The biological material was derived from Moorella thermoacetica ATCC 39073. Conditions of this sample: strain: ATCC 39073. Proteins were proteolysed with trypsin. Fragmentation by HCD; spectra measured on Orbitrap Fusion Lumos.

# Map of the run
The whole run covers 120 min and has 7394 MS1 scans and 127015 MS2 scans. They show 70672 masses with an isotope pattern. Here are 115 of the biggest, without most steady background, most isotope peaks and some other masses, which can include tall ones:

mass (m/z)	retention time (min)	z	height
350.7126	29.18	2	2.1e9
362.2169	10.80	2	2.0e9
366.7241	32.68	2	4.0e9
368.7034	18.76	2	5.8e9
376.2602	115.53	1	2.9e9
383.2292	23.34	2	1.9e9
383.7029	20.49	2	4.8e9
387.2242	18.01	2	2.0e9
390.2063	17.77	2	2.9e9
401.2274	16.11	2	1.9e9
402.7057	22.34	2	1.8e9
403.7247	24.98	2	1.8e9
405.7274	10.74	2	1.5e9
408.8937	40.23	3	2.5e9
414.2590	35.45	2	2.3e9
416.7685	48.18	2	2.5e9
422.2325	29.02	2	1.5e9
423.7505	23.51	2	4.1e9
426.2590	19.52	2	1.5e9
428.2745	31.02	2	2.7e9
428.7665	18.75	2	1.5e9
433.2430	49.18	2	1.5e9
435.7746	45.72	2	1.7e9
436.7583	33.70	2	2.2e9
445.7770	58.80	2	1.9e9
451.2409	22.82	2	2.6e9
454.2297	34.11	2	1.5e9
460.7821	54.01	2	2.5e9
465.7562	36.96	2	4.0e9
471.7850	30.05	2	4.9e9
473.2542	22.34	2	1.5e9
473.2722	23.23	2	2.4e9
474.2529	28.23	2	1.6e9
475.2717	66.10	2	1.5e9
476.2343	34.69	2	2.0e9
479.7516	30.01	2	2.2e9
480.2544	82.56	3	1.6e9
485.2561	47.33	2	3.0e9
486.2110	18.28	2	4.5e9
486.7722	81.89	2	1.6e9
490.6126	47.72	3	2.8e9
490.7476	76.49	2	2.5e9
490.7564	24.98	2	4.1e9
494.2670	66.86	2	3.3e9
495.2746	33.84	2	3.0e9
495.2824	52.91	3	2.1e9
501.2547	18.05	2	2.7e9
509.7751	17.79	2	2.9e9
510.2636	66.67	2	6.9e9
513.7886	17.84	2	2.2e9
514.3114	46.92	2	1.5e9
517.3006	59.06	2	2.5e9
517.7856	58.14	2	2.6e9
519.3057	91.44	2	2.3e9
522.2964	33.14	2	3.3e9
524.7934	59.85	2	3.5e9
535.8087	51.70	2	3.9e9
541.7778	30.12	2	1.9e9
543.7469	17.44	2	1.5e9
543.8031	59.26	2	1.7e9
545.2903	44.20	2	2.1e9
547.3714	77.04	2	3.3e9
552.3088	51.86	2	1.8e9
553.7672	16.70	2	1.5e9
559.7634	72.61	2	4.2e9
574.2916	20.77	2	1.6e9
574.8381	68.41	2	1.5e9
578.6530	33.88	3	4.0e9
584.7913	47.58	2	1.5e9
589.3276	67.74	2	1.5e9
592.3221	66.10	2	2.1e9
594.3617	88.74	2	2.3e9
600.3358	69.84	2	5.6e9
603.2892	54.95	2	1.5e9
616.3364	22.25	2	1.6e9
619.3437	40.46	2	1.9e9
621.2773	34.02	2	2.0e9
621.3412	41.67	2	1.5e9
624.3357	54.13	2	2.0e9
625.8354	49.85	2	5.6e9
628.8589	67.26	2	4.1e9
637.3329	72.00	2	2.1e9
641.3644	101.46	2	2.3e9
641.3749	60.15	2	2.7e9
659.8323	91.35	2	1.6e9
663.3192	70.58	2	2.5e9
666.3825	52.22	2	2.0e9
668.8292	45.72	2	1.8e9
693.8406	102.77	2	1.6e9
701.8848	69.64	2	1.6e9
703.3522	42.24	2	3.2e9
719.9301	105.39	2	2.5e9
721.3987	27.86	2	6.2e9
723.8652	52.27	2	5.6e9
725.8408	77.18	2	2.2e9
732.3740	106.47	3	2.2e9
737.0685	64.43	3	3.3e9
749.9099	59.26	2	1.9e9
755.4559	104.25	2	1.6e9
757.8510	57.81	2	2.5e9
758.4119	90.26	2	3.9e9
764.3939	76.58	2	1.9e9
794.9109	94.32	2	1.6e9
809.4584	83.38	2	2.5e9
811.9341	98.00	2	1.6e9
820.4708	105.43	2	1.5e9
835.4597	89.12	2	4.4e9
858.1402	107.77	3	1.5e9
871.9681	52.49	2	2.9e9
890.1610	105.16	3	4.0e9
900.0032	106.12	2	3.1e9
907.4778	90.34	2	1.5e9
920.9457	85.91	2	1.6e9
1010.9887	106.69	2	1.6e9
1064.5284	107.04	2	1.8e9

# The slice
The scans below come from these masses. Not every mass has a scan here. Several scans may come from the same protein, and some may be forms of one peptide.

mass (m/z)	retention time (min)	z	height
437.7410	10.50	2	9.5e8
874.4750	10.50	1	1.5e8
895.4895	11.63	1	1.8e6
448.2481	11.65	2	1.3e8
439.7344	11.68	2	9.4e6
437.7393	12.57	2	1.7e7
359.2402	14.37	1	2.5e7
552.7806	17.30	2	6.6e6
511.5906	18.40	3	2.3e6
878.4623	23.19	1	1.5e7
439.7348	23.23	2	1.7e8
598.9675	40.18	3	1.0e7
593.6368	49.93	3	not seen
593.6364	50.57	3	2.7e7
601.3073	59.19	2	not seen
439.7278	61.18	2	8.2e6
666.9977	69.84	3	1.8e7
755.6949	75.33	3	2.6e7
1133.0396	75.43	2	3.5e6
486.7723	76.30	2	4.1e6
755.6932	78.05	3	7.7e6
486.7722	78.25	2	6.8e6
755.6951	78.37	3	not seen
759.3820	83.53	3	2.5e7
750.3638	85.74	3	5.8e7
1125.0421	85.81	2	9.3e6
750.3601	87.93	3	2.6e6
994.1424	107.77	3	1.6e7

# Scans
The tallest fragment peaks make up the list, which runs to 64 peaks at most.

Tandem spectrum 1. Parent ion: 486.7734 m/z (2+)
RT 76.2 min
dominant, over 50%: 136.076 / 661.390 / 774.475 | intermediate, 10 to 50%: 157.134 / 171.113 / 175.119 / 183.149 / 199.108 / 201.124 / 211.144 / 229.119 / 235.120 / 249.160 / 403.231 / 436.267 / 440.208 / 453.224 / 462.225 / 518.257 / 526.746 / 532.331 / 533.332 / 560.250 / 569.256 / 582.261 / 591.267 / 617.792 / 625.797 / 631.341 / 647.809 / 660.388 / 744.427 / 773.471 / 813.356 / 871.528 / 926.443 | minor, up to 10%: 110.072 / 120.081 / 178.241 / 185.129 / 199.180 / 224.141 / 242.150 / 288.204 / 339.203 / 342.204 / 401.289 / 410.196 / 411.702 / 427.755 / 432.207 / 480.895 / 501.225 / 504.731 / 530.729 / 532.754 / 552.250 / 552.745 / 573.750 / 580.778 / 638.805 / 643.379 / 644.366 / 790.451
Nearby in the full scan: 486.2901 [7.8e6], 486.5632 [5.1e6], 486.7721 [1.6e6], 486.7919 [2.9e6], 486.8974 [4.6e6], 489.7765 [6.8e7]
Annotation:
- y1, 175.119
- y3, 403.231
- y4, 518.257
- y5, 631.341
- y6, 744.427
- b2, 229.119
- b3, 342.204
- a2, 201.124
Hits:
1. DLLLDIDR (secure, 99%)
Another precursor seems to contribute: TPLQMLLR [z=2] - b2 199.108, y2 288.204, y3 401.289, y4 532.331, y5 660.388, y6 773.471

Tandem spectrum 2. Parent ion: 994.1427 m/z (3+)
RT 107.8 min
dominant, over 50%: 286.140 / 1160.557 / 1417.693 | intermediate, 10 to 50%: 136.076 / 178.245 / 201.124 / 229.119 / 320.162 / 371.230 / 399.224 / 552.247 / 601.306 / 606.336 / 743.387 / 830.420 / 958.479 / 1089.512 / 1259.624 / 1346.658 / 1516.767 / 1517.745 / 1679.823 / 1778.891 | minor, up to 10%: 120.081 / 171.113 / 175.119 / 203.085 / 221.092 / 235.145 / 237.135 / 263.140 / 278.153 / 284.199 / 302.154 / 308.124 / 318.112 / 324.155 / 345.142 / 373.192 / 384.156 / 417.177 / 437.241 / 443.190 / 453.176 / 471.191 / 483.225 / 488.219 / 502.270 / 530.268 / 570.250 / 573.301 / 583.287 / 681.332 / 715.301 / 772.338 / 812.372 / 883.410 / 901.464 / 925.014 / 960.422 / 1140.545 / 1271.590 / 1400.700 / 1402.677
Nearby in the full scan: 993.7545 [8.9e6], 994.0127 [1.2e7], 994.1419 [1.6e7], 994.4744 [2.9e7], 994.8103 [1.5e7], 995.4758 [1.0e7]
Annotation:
- y2, 278.153
- y5, 606.336
- y6, 743.387
- y7, 830.420
- y8, 901.464
- y9, 958.479
- y10, 1089.512
- y11, 1160.557
- y12, 1259.624
- y13, 1346.658
- y14, 1417.693
- y15, 1516.767
- y16, 1679.823
- y17, 1778.891
- b2, 229.119
- b3, 286.140
- b4, 399.224
- b5, 530.268
- b6, 601.306
- y4-NH3, 502.270
- b6-H2O, 583.287
- a2, 201.124
- a4, 371.230
- internal LG, 171.113
- internal MA, 203.085
- internal YG, 221.092
- internal YV-CO, 235.145
- internal YV, 263.140
- internal LGL, 284.199
- internal GLM, 302.154
- internal SYG, 308.124
- internal GYV, 320.162
- internal QLM, 373.192
- internal YGY, 384.156
- internal SYGY, 471.191
- internal YGYV, 483.225
- imm. Y, 136.076
Hits:
1. DLGLMAMSYGYVYVASVAMGASHSQLMK (secure, 99%)

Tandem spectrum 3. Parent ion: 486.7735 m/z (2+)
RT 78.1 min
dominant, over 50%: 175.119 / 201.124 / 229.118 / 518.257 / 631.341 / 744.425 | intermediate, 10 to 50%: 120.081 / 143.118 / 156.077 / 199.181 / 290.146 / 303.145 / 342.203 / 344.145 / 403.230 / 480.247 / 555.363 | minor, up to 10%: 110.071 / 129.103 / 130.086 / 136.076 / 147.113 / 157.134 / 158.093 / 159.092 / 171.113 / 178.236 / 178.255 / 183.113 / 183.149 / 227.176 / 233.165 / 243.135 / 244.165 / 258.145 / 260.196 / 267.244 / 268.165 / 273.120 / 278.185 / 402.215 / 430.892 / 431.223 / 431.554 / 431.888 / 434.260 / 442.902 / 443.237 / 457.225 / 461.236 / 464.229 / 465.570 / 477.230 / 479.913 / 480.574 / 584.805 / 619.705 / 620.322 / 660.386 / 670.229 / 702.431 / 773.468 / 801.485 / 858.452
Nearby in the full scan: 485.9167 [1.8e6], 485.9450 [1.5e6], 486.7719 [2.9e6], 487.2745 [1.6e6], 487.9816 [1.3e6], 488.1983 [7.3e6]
The same precursor as scan 1, but 2 min later. Recurring here: that scan's b2, b3, y1, y3, y4, y5 and y6.
Annotation:
- y1, 175.119
- y2, 290.146
- y3, 403.230
- y4, 518.257
- y5, 631.341
- y6, 744.425
- b2, 229.118
- b3, 342.203
- y1-NH3, 158.093
- y2-NH3, 273.120
- a2, 201.124
- internal LL-CO, 199.181
- internal LL, 227.176
- internal DID, 344.145
Hits:
1. DLLLDIDR (secure, 99%)

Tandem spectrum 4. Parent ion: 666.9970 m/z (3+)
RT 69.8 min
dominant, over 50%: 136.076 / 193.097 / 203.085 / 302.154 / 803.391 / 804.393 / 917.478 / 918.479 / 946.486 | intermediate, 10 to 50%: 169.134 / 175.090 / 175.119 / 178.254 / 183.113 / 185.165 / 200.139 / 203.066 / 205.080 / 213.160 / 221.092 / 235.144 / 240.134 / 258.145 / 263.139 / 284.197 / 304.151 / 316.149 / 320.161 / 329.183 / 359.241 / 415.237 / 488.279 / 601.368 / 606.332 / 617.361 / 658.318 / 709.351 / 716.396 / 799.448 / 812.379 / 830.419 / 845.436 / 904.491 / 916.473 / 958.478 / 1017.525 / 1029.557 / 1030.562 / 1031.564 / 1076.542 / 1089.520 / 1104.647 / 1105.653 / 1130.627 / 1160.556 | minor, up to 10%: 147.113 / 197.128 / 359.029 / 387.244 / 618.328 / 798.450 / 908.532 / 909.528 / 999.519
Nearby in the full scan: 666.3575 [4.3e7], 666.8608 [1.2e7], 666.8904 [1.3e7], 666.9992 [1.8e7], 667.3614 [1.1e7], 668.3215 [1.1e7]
Compared with scan 2, this peptide measures about 981.44 Da lighter. Shared peaks include that scan's y5, y7, y9, y10 and y11.
Annotation:
- y1, 147.113
- y5, 606.332
- y7, 830.419
- y9, 958.478
- y10, 1089.520
- y11, 1160.556
- y14++, 709.351
- b2, 221.092
- b3, 320.161
- b3-H2O, 302.154
- a2, 193.097
- internal VAS-H2O, 240.134
- internal VAS, 258.145
- internal SQL, 329.183
- imm. Y, 136.076
Hits:
1. GYVYVASVAMGASHSQLMK (secure, 99%)

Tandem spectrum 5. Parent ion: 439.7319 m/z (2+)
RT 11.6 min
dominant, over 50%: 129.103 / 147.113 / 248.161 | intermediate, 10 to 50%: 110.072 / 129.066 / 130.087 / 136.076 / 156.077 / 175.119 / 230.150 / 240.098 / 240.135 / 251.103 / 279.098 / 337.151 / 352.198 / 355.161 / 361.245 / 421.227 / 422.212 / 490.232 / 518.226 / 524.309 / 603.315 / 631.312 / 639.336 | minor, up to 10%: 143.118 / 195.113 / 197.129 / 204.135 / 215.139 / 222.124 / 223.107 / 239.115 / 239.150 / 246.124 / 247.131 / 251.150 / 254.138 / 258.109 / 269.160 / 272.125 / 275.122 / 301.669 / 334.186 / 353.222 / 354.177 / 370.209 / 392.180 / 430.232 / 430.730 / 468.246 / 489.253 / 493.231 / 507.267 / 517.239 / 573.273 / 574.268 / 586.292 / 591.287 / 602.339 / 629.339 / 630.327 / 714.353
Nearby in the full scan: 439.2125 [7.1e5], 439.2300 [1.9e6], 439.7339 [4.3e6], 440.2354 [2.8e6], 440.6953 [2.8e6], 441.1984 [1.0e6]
Annotation:
- y1, 147.113
- y2, 248.161
- y3, 361.245
- y4, 524.309
- y5, 639.336
- b2, 240.135
- b3, 355.161
- b4, 518.226
- b5, 631.312
- y1-H2O, 129.103
- y1-NH3, 130.087
- y2-H2O, 230.150
- b2-H2O, 222.124
- b2-NH3, 223.107
- b3-H2O, 337.151
- b4-NH3++, 251.103
- b6-H2O, 714.353
- a4, 490.232
- a5, 603.315
- precursor-H2O++, 430.730
- internal LT-H2O, 197.129
- internal LT, 215.139
- internal DY, 279.098
- internal DYL, 392.180
- internal DYLT, 493.231
- imm. Y, 136.076
Hits:
1. (-17.03)-QKDYLTK (probable, 90%)

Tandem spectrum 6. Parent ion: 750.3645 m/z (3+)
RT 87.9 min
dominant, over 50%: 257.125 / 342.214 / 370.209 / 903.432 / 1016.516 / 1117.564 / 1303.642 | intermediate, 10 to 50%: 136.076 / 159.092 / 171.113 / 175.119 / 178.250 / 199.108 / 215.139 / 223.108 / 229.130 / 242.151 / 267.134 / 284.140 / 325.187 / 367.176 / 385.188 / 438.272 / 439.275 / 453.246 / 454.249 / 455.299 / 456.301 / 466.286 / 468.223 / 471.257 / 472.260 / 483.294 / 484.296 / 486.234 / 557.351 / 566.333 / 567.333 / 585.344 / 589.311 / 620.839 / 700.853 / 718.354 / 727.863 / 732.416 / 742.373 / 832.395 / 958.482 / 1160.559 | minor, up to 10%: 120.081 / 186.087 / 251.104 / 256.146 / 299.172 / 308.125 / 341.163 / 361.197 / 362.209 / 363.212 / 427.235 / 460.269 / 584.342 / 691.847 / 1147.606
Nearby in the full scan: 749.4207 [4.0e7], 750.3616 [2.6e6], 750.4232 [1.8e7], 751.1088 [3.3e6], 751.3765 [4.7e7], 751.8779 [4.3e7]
Annotation:
- y9, 958.482
- b2, 251.104
- b3, 308.125
- b7, 832.395
- b8, 903.432
- b11, 1160.559
- y5-NH3, 589.311
- y14-NH3++, 700.853
- a2, 223.108
- imm. Y, 136.076
Hits:
1. SYGYVYVASVAMGASHSQLMK (outside chance, 30%)

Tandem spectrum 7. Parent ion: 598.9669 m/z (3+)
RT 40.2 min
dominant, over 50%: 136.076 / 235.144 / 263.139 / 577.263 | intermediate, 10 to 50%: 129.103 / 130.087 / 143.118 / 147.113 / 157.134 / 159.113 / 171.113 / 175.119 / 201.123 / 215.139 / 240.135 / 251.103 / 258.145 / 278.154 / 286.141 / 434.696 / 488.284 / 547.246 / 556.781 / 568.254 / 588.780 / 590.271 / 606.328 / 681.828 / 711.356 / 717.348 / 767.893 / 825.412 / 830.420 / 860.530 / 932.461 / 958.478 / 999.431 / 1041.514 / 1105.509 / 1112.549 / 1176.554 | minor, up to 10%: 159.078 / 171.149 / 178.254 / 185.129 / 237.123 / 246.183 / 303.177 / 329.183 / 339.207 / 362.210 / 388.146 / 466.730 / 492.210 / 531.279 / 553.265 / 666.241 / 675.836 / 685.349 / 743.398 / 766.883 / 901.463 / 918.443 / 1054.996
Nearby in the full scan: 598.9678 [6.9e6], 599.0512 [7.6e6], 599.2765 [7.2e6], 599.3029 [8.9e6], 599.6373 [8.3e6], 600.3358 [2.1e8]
Relative to scan 4, the neutral mass is about 204.09 Da lighter. The peaks in common include that scan's y1, y5, y7 and y9.
Annotation:
- y1, 147.113
- y2, 278.154
- y5, 606.328
- y7, 830.420
- y8, 901.463
- y9, 958.478
- y10, 1105.509
- y10++, 553.265
- y11, 1176.554
- y11++, 588.780
- y13++, 681.828
- y14++, 717.348
- y15++, 766.883
- b2, 263.139
- b3, 362.210
- y1-H2O, 129.103
- y1-NH3, 130.087
- y10-CH4SO, 1041.514
- y11-CH4SO, 1112.549
- y11-CH4SO++, 556.781
- y14-CH4SO++, 685.349
- a2, 235.144
- internal VA-CO, 143.118
- internal AS, 159.078
- internal VA, 171.113
- internal VAS-H2O, 240.135
- internal VAS, 258.145
- internal SQL, 329.183
- imm. Y, 136.076
Hits:
1. VYVASVAM(+15.99)GASHSQLMK (secure, 99%)

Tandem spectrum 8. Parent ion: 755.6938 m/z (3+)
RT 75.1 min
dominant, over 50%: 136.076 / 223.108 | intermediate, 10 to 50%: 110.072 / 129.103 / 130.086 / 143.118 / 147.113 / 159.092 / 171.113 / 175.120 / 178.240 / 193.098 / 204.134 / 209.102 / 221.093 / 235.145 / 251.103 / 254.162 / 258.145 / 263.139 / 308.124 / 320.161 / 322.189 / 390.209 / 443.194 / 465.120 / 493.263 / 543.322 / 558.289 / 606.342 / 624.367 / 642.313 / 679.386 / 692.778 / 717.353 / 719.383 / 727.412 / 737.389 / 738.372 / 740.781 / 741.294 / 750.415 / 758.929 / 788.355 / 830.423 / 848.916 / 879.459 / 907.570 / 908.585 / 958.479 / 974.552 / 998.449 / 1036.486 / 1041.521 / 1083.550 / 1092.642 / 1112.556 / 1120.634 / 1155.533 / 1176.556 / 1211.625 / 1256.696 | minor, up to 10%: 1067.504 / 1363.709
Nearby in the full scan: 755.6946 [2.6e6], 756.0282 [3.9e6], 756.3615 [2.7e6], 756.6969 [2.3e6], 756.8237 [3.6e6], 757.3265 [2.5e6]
Compared with scan 7, this peptide measures about 470.18 Da heavier. Recurring here: that scan's y1, y7, y9, y11 and y14++.
Annotation:
- y1, 147.113
- y7, 830.423
- y9, 958.479
- y11, 1176.556
- y14++, 717.353
- b2, 251.103
- b3, 308.124
- y1-H2O, 129.103
- y1-NH3, 130.086
- y10-CH4SO, 1041.521
- y11-CH4SO, 1112.556
- y12-CH4SO, 1211.625
- a2, 223.108
- internal VAS, 258.145
- internal GYV, 320.161
- imm. H, 110.072
- imm. Y, 136.076
Hits:
1. SYGYVYVASVAM(+15.99)GASHSQLMK (probable, 90%)

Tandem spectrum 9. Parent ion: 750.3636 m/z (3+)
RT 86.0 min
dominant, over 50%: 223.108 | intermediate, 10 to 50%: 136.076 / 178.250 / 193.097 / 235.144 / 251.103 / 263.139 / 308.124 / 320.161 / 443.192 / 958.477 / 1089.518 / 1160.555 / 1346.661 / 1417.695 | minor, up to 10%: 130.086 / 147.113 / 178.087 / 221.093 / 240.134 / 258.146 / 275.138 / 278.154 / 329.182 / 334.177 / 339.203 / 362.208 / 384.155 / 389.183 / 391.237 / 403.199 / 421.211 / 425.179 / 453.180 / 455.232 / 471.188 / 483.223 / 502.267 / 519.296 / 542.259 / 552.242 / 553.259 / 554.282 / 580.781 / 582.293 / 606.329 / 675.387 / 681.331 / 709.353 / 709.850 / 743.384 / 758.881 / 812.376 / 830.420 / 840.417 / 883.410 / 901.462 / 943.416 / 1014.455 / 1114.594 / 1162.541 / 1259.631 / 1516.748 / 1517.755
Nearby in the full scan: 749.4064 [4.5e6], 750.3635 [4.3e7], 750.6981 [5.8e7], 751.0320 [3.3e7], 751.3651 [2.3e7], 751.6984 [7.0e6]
Compared with scan 8, this peptide measures about 15.99 Da lighter. Recurring here: scan 8's b2, b3, y1, y7 and y9. Shifted by that mass, divided by the ion's charge: scan 8's y14++ to 709.353.
Annotation:
- y1, 147.113
- y2, 278.154
- y3, 391.237
- y4, 519.296
- y5, 606.329
- y6, 743.384
- y7, 830.420
- y8, 901.462
- y9, 958.477
- y11++, 580.781
- y12, 1259.631
- y13, 1346.661
- y14, 1417.695
- y14++, 709.353
- y15++, 758.881
- y16++, 840.417
- b2, 251.103
- b3, 308.124
- b4, 471.188
- b10, 1089.518
- b11, 1160.555
- y1-NH3, 130.086
- y4-NH3, 502.267
- b4-H2O, 453.180
- b5-H2O, 552.242
- a2, 223.108
- a4, 443.192
- internal YG-CO, 193.097
- internal YG, 221.093
- internal YV-CO, 235.144
- internal VAS-H2O, 240.134
- internal VAS, 258.146
- internal YV, 263.139
- internal GYV, 320.161
- internal SQL, 329.182
- internal YVA, 334.177
- internal VYV, 362.208
- internal YGY, 384.155
- internal SVAM, 389.183
- internal YVAS, 421.211
- internal YGYV, 483.223
- imm. Y, 136.076
- y14++ 13C, 709.850
Hits:
1. SYGYVYVASVAMGASHSQLMK (secure, 99%)

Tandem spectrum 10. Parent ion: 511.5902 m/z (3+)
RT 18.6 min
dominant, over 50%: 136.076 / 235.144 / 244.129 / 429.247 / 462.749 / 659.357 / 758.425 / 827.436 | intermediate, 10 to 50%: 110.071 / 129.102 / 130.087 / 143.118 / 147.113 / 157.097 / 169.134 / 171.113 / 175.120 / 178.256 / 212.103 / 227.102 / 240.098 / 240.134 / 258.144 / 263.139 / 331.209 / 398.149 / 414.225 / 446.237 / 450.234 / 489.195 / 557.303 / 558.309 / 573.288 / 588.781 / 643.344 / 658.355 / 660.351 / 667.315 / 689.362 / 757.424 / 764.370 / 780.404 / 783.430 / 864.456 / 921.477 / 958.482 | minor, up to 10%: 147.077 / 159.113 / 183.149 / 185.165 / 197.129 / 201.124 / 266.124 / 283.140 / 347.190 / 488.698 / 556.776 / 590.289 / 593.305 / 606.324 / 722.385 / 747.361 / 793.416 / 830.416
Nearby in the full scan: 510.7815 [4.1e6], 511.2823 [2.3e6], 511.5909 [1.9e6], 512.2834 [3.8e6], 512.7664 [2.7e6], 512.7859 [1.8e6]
Relative to scan 7, the neutral mass is about 262.13 Da lighter. The peaks in common include that scan's y1, y5, y7, y9 and y11++.
Annotation:
- y1, 147.113
- y5, 606.324
- y7, 830.416
- y9, 958.482
- y11++, 588.781
- b2, 171.113
- b3, 258.144
- y1-H2O, 129.102
- y1-NH3, 130.087
- y11-CH4SO++, 556.776
- b3-H2O, 240.134
- a2, 143.118
- imm. H, 110.071
Hits:
1. VASVAM(+15.99)GASHSQLMK (probable, 90%)

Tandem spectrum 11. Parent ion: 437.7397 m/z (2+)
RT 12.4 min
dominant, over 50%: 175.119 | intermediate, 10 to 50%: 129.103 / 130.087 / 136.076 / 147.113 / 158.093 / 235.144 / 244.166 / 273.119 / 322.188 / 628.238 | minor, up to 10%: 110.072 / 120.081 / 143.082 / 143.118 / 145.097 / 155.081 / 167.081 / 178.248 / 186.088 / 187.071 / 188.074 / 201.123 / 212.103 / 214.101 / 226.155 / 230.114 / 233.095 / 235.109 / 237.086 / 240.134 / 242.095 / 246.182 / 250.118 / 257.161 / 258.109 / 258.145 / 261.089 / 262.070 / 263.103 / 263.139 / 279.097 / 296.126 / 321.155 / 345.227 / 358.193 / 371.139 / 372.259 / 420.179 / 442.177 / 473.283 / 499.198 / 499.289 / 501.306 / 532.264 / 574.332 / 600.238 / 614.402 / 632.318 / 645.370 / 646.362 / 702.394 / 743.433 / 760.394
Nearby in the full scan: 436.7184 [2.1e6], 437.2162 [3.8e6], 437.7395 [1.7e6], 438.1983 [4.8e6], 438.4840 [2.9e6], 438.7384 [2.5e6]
Annotation:
- y1, 175.119
- y3, 345.227
- y5, 473.283
- y6, 574.332
- y7, 702.394
- y1-NH3, 158.093
- b2-H2O, 155.081
- a2, 145.097
- internal TGA-H2O, 212.103
- internal TGA, 230.114
Hits:
1. ATQTGAVAR (secure, 98%)

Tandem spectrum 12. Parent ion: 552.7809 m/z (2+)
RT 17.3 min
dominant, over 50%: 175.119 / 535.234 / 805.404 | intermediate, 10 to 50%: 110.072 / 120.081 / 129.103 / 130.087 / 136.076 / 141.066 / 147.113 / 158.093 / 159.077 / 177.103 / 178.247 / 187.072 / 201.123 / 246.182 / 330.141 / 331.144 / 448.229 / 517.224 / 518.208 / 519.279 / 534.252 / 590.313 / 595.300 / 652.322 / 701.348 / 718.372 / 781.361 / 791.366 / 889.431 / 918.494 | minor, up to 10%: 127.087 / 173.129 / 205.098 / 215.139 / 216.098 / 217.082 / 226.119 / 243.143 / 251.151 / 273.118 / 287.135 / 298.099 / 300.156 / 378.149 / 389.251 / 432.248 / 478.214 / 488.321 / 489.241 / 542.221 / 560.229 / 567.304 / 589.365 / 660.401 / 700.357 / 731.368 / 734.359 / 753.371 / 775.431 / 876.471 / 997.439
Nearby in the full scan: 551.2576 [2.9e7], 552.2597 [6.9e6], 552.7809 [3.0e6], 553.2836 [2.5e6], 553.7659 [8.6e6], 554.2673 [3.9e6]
Annotation:
- y1, 147.113
- y2, 246.182
- y4, 432.248
- y5, 519.279
- y6, 590.313
- y7, 718.372
- y8, 805.404
- y9, 918.494
- b2, 187.072
- b3, 300.156
- y1-H2O, 129.103
- y1-NH3, 130.087
- y7-H2O, 700.357
- y7-NH3, 701.348
- a2, 159.077
- internal ASG, 216.098
- internal SQA, 287.135
Hits:
1. GEISQASGEVK (secure, 99%)

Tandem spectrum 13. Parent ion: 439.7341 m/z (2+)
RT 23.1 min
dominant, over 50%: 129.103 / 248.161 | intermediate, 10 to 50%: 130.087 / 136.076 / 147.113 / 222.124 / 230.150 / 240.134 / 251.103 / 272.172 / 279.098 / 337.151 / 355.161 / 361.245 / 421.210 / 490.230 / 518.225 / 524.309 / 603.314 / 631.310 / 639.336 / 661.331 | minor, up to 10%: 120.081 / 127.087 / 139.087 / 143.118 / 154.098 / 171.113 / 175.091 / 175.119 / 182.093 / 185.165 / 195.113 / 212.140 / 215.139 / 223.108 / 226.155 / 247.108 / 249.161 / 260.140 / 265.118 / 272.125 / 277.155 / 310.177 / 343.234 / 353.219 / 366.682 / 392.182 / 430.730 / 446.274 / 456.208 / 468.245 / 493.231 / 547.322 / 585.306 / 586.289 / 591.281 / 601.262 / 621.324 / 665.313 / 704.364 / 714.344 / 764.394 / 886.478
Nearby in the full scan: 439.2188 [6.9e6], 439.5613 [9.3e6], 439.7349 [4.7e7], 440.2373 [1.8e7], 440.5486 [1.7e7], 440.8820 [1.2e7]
The same precursor as scan 5, but 12 min later. Shared peaks include that scan's b3, b4, b5, y1, y2, y3, y4 and y5.
Annotation:
- y1, 147.113
- y2, 248.161
- y3, 361.245
- y4, 524.309
- y5, 639.336
- b2, 240.134
- b3, 355.161
- b4, 518.225
- b5, 631.310
- b6++, 366.682
- y1-H2O, 129.103
- y1-NH3, 130.087
- y2-H2O, 230.150
- y3-H2O, 343.234
- y5-H2O, 621.324
- b2-H2O, 222.124
- b2-NH3, 223.108
- b3-H2O, 337.151
- b4-NH3++, 251.103
- b6-H2O, 714.344
- a2, 212.140
- a4, 490.230
- a5, 603.314
- precursor-H2O++, 430.730
- internal LT, 215.139
- internal YL-CO, 249.161
- internal YL, 277.155
- internal DY, 279.098
- internal DYL, 392.182
- internal DYLT, 493.231
- imm. Y, 136.076
Hits:
1. (-17.03)-QKDYLTK (secure, 99%)

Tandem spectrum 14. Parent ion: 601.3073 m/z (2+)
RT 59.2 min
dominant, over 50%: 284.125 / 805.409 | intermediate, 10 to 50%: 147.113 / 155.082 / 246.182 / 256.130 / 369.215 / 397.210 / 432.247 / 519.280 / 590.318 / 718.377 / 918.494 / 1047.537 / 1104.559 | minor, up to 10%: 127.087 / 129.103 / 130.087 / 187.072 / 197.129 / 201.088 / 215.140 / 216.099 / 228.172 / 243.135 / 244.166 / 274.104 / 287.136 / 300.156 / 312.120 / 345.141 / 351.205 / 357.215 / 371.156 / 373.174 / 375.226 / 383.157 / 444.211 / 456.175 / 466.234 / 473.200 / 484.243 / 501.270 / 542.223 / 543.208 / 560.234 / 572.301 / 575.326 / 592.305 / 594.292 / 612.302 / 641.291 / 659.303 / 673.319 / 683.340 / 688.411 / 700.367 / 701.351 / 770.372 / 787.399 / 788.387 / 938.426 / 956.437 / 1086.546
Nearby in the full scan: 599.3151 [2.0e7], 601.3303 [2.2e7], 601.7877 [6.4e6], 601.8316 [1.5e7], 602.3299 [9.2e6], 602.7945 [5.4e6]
Against scan 12, the neutral mass is about 97.05 Da heavier. Recurring here: that scan's y1, y2, y4, y5, y6, y7, y8 and y9. Moved by the same mass: scan 12's b2 to 284.125 (b3 here), b3 to 397.210 (b4 here).
Annotation:
- y1, 147.113
- y2, 246.182
- y3, 375.226
- y4, 432.247
- y5, 519.280
- y6, 590.318
- y7, 718.377
- y8, 805.409
- y9, 918.494
- y10, 1047.537
- y11, 1104.559
- b2, 155.082
- b3, 284.125
- b4, 397.210
- b5, 484.243
- b6, 612.302
- b7, 683.340
- b8, 770.372
- b10, 956.437
- y1-H2O, 129.103
- y1-NH3, 130.087
- y2-H2O, 228.172
- y3-H2O, 357.215
- y5-H2O, 501.270
- y6-H2O, 572.301
- y7-H2O, 700.367
- y7-NH3, 701.351
- y8-H2O, 787.399
- y8-NH3, 788.387
- y11-H2O, 1086.546
- b5-H2O, 466.234
- b6-H2O, 594.292
- b10-H2O, 938.426
- a2, 127.087
- a3, 256.130
- a4, 369.215
- precursor-H2O++, 592.305
- internal GE, 187.072
- internal EI-CO, 215.140
- internal SQ, 216.099
- internal EI, 243.135
- internal SGE, 274.104
- internal SQA, 287.136
- internal GEI, 300.156
- internal ASGE, 345.141
- internal SGEV, 373.174
Hits:
1. PGEISQASGEVK (secure, 99%)

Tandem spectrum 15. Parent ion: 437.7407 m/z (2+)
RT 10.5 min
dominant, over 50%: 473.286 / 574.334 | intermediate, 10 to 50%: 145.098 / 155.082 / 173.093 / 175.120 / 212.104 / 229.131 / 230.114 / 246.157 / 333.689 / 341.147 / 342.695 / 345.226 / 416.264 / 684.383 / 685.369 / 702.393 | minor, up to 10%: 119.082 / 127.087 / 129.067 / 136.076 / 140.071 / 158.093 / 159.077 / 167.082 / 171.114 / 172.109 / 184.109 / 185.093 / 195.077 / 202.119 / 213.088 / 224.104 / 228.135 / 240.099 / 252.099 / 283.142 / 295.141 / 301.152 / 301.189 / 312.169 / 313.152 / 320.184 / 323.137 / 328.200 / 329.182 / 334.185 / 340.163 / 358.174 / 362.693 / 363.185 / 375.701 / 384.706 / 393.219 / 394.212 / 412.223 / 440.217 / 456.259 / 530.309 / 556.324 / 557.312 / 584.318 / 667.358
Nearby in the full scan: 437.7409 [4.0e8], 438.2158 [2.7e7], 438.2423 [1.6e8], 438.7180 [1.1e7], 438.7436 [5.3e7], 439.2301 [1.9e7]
The same precursor as scan 11, but 2 min earlier. The peaks in common include that scan's y1, y3, y5, y6 and y7.
Annotation:
- y1, 175.120
- y2, 246.157
- y3, 345.226
- y4, 416.264
- y5, 473.286
- y6, 574.334
- y7, 702.393
- b2, 173.093
- b3, 301.152
- y1-NH3, 158.093
- y2-NH3, 229.131
- y3-NH3, 328.200
- y5-NH3, 456.259
- y6-H2O, 556.324
- y6-NH3, 557.312
- y7-H2O, 684.383
- y7-NH3, 685.369
- y7-H2O++, 342.695
- y8-H2O++, 393.219
- b2-H2O, 155.082
- b3-H2O, 283.142
- a2, 145.098
- internal GA, 129.067
- internal TG, 159.077
- internal AV, 171.114
- internal TQ-CO, 202.119
- internal TQ-H2O, 212.104
- internal GAV, 228.135
- internal TQ, 230.114
- internal TGAV, 329.182
- internal QTGA, 358.174
Hits:
1. ATQTGAVAR (secure, 99%)

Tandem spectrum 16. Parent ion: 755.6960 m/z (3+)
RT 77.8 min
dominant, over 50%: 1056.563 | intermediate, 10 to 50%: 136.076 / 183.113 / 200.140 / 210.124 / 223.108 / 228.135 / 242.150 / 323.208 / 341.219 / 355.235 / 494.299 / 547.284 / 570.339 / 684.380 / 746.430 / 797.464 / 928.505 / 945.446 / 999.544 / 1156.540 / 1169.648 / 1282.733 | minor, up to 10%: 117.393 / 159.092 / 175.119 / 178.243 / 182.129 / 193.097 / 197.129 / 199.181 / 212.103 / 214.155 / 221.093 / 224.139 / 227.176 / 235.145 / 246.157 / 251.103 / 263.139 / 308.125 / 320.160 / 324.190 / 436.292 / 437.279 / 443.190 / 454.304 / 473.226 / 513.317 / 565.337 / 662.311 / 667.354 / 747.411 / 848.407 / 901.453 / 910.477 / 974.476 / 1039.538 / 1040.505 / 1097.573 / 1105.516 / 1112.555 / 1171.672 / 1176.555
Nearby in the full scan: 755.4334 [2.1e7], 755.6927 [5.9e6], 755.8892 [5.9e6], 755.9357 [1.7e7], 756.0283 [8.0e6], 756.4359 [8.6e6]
Annotation:
- y9, 974.476
- y10, 1105.516
- y11, 1176.555
- b2, 251.103
- b3, 308.125
- y9-CH4SO, 910.477
- y11-CH4SO, 1112.555
- a2, 223.108
- imm. Y, 136.076
Hits:
1. SYGYVYVASVAMGASHSQLM(+15.99)K (uncertain, 40%)
2. SYGYVYVASVAM(+15.99)GASHSQLMK (outside chance, 25%)

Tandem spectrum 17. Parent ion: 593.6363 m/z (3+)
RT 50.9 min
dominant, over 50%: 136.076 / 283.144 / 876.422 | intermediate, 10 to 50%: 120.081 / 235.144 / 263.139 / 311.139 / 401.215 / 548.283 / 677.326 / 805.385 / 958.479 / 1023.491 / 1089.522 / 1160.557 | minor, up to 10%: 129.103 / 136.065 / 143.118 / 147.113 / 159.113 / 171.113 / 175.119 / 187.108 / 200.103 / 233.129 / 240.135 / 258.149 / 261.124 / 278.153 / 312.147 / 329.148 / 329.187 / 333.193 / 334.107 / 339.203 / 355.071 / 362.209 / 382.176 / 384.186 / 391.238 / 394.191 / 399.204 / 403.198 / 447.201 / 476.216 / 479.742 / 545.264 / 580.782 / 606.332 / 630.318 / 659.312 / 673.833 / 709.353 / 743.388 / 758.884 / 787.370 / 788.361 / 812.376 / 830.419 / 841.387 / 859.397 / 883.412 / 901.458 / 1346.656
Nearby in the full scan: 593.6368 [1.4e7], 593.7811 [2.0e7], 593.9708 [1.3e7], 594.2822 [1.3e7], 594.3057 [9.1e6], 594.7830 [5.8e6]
Compared with scan 7, this peptide measures about 15.99 Da lighter. Shared peaks include scan 7's b2, b3, y1, y2, y5, y7, y8 and y9. Shifted by that mass, divided by the ion's charge: that scan's y10 to 1089.522, y10++ to 545.264, y11 to 1160.557, y11++ to 580.782, y13++ to 673.833.
Annotation:
- y1, 147.113
- y2, 278.153
- y3, 391.238
- y5, 606.332
- y6, 743.388
- y7, 830.419
- y8, 901.458
- y9, 958.479
- y9++, 479.742
- y10, 1089.522
- y10++, 545.264
- y11, 1160.557
- y11++, 580.782
- y12++, 630.318
- y13, 1346.656
- y13++, 673.833
- y14++, 709.353
- y15++, 758.884
- b2, 263.139
- b3, 362.209
- y1-H2O, 129.103
- y2-NH3, 261.124
- a2, 235.144
- imm. Y, 136.076
Hits:
1. VYVASVAMGASHSQLMK (secure, 99%)

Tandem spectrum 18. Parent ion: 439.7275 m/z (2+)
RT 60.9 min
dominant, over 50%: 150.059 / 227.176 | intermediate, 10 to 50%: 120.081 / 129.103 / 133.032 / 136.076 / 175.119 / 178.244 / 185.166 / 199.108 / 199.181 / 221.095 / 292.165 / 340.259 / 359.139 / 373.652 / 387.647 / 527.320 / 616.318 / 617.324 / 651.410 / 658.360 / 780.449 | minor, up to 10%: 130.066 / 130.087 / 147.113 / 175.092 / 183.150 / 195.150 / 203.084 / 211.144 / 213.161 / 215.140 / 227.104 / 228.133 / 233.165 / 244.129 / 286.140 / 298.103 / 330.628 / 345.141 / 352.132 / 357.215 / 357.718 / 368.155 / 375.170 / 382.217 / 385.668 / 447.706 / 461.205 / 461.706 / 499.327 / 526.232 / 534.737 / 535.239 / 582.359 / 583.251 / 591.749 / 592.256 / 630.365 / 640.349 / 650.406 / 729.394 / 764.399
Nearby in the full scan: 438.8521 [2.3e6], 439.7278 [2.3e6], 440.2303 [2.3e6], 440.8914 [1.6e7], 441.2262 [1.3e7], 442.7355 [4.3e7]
Annotation:
- y1, 150.059
- y2, 221.095
- b2, 244.129
- b3, 357.215
- b5, 527.320
- b6, 658.360
- b7, 729.394
- y2-H2O, 203.084
- b2-NH3, 227.104
- b4-NH3++, 199.108
- b6-H2O, 640.349
- a5, 499.327
- a6, 630.365
- internal DLG, 286.140
Hits:
1. KDLGLMAM (secure, 98%)

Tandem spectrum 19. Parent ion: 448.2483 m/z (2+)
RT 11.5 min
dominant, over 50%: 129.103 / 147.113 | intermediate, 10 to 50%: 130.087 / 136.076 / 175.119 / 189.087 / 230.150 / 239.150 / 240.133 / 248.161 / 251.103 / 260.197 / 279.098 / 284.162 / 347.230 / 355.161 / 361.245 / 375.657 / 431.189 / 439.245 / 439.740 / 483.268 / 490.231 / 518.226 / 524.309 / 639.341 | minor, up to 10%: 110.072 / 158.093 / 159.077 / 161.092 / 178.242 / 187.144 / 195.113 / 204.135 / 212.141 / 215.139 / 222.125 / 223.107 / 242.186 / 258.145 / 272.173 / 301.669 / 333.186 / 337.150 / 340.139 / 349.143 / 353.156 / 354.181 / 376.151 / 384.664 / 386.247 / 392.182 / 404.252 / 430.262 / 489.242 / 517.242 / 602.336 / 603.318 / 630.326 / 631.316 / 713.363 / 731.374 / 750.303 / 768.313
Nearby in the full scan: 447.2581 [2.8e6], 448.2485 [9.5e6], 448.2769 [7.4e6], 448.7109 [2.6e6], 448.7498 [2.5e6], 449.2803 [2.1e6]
Compared with scan 13, this peptide measures about 17.03 Da heavier. Shared peaks include scan 13's y1, y2, y3, y4 and y5.
Annotation:
- y1, 147.113
- y2, 248.161
- y3, 361.245
- y4, 524.309
- y5, 639.341
- y1-H2O, 129.103
- y1-NH3, 130.087
- y2-H2O, 230.150
- b2-H2O, 239.150
- b2-NH3, 240.133
- b3-H2O, 354.181
- b3-NH3, 355.161
- b4-H2O, 517.242
- b4-NH3, 518.226
- b5-H2O, 630.326
- b5-NH3, 631.316
- b6-H2O, 731.374
- precursor-H2O++, 439.245
- precursor-NH3++, 439.740
- internal LT-CO, 187.144
- internal LT, 215.139
- internal DY-CO, 251.103
- internal DY, 279.098
- internal DYL, 392.182
- imm. Y, 136.076
Hits:
1. QKDYLTK (secure, 99%)

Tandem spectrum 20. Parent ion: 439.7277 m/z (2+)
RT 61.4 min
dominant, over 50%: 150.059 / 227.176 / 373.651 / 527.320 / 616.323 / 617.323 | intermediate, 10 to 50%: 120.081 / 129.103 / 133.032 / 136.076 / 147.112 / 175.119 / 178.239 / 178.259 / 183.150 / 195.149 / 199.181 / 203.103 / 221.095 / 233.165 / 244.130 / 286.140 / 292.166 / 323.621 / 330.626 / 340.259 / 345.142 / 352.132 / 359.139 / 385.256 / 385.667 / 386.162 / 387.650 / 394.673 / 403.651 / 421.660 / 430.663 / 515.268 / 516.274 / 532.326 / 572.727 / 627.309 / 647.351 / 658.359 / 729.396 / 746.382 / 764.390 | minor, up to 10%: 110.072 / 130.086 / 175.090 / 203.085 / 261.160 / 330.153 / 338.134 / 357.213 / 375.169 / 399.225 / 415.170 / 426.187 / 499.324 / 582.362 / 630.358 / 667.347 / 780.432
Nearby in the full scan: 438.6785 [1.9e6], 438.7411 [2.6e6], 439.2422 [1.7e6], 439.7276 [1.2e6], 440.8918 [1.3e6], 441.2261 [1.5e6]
The same precursor as scan 18. The peaks in common include scan 18's b2, b3, b5, b6, b7, y1 and y2.
Annotation:
- y1, 150.059
- y2, 221.095
- y3, 352.132
- b2, 244.130
- b3, 357.213
- b5, 527.320
- b6, 658.359
- b7, 729.396
- y2-H2O, 203.085
- a5, 499.324
Hits:
1. KDLGLMAM (probable, 95%)

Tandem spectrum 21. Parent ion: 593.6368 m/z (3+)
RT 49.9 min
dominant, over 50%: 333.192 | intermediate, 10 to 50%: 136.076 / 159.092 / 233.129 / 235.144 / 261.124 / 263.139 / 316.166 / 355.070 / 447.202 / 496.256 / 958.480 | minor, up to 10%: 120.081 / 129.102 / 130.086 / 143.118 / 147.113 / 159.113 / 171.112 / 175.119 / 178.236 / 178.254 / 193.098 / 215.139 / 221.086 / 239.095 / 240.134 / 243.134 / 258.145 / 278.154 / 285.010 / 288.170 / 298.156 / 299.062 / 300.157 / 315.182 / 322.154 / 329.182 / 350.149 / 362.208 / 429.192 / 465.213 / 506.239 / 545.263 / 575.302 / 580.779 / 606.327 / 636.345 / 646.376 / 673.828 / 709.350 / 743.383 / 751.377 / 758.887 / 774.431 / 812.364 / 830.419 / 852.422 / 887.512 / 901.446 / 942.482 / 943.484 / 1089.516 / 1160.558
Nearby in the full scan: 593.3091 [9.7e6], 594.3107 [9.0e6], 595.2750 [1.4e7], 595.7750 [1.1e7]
The same precursor as scan 17. Recurring here: that scan's y9, y10, y10++, y11, y11++, y13++, y14++ and y15++.
Annotation:
- y1, 147.113
- y2, 278.154
- y5, 606.327
- y6, 743.383
- y7, 830.419
- y8, 901.446
- y9, 958.480
- y10, 1089.516
- y10++, 545.263
- y11, 1160.558
- y11++, 580.779
- y13++, 673.828
- y14++, 709.350
- y15++, 758.887
- b2, 263.139
- b3, 362.208
- b15++, 751.377
- y1-H2O, 129.102
- y1-NH3, 130.086
- y2-NH3, 261.124
- a2, 235.144
- internal VAS-H2O, 240.134
- internal VAS, 258.145
- internal SQL, 329.182
- imm. Y, 136.076
Hits:
1. VYVASVAMGASHSQLMK (secure, 99%)

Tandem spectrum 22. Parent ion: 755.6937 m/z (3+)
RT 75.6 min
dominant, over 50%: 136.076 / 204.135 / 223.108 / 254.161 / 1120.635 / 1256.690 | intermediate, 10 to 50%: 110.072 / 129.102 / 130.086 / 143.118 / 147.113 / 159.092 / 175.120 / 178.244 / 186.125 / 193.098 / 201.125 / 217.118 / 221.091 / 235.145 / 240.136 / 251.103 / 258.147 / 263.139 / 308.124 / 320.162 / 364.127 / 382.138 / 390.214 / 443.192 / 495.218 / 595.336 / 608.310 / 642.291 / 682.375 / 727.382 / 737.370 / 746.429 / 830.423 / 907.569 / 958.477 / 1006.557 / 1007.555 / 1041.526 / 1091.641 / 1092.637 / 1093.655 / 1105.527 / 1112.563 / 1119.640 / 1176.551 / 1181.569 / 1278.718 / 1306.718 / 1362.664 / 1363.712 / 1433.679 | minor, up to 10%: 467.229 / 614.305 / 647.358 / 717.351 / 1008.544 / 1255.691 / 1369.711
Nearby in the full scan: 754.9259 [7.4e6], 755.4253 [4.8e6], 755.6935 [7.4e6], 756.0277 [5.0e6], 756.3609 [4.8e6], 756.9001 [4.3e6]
Same precursor as scan 8 and at about the same time. The peaks in common include that scan's b2, b3, y1, y7, y9, y11 and y14++.
Annotation:
- y1, 147.113
- y7, 830.423
- y9, 958.477
- y10, 1105.527
- y11, 1176.551
- y13, 1362.664
- y14, 1433.679
- y14++, 717.351
- b2, 251.103
- b3, 308.124
- y1-H2O, 129.102
- y1-NH3, 130.086
- a2, 223.108
- internal VAS-H2O, 240.136
- internal VAS, 258.147
- internal GYV, 320.162
- imm. H, 110.072
- imm. Y, 136.076
Hits:
1. SYGYVYVASVAM(+15.99)GASHSQLMK (probable, 90%)

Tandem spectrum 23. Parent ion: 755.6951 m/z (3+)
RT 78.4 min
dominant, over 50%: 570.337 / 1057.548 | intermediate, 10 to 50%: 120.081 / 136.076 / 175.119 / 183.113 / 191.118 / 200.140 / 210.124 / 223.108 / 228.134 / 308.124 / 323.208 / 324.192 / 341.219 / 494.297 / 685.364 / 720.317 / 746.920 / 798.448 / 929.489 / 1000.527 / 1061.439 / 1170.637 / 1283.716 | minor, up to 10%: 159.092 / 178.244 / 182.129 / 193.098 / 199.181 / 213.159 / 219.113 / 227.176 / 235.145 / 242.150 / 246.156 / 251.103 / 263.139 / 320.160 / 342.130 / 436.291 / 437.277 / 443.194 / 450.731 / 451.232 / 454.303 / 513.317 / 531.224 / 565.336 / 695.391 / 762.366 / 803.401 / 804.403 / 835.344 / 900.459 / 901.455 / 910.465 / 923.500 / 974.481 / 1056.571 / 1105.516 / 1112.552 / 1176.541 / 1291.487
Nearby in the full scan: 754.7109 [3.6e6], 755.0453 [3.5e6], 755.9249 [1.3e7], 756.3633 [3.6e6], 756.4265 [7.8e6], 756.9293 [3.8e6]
Annotation:
- y8, 901.455
- y8++, 451.232
- y10, 1105.516
- y11, 1176.541
- b2, 251.103
- b3, 308.124
- y11-CH4SO, 1112.552
- a2, 223.108
- imm. Y, 136.076
Hits:
1. SYGYVYVASVAM(+15.99)GASHSQLMK (uncertain, 45%)
2. SYGYVYVASVAMGASHSQLM(+15.99)K (outside chance, 10%)

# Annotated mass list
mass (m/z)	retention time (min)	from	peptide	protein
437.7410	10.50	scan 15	ATQTGAVAR	Moth_0064
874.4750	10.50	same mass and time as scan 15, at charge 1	ATQTGAVAR	Moth_0064
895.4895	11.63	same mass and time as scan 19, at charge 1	QKDYLTK	Moth_0064
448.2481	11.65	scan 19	QKDYLTK	Moth_0064
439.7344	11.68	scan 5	(-17.03)-QKDYLTK	Moth_0064
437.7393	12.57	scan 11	ATQTGAVAR	Moth_0064
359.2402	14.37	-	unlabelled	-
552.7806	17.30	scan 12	GEISQASGEVK	Moth_0064
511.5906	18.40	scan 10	VASVAM(+15.99)GASHSQLMK	Moth_0064
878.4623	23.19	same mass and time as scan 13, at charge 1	(-17.03)-QKDYLTK	Moth_0064
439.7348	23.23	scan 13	(-17.03)-QKDYLTK	Moth_0064
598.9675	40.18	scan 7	VYVASVAM(+15.99)GASHSQLMK	Moth_0064
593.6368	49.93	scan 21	VYVASVAMGASHSQLMK	Moth_0064
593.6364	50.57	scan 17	VYVASVAMGASHSQLMK	Moth_0064
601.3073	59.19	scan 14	PGEISQASGEVK	Moth_0064
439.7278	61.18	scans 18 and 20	KDLGLMAM	Moth_0064
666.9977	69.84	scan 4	GYVYVASVAMGASHSQLMK	Moth_0064
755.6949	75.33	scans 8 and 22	SYGYVYVASVAM(+15.99)GASHSQLMK	Moth_0064
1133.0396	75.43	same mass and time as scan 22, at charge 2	SYGYVYVASVAM(+15.99)GASHSQLMK	Moth_0064
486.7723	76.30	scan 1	DLLLDIDR	Moth_0064
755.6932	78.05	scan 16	SYGYVYVASVAMGASHSQLM(+15.99)K (only a guess)	Moth_0064, if the peptide is right
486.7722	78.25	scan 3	DLLLDIDR	Moth_0064
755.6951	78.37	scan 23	SYGYVYVASVAM(+15.99)GASHSQLMK (only a guess)	Moth_0064, if the peptide is right
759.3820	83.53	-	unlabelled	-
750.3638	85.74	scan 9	SYGYVYVASVAMGASHSQLMK	Moth_0064
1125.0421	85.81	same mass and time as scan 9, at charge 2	SYGYVYVASVAMGASHSQLMK	Moth_0064
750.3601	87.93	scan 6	SYGYVYVASVAMGASHSQLMK (only a guess)	Moth_0064, if the peptide is right
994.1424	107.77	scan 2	DLGLMAMSYGYVYVASVAMGASHSQLMK	Moth_0064

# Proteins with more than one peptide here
- Scans 1, 2, 3, 4, 5, 7, 8, 9, 10, 11, 12, 13, 14, 15, 17, 18, 19, 20, 21 and 22: 11 peptides of Pyruvate:ferredoxin oxidoreductase (Moth_0064, Q2RMD6). These scans cover residues 932-958, 1008-1016 and 1027-1055 of its 1171 residues. Scans 6, 16 and 23 may belong here too.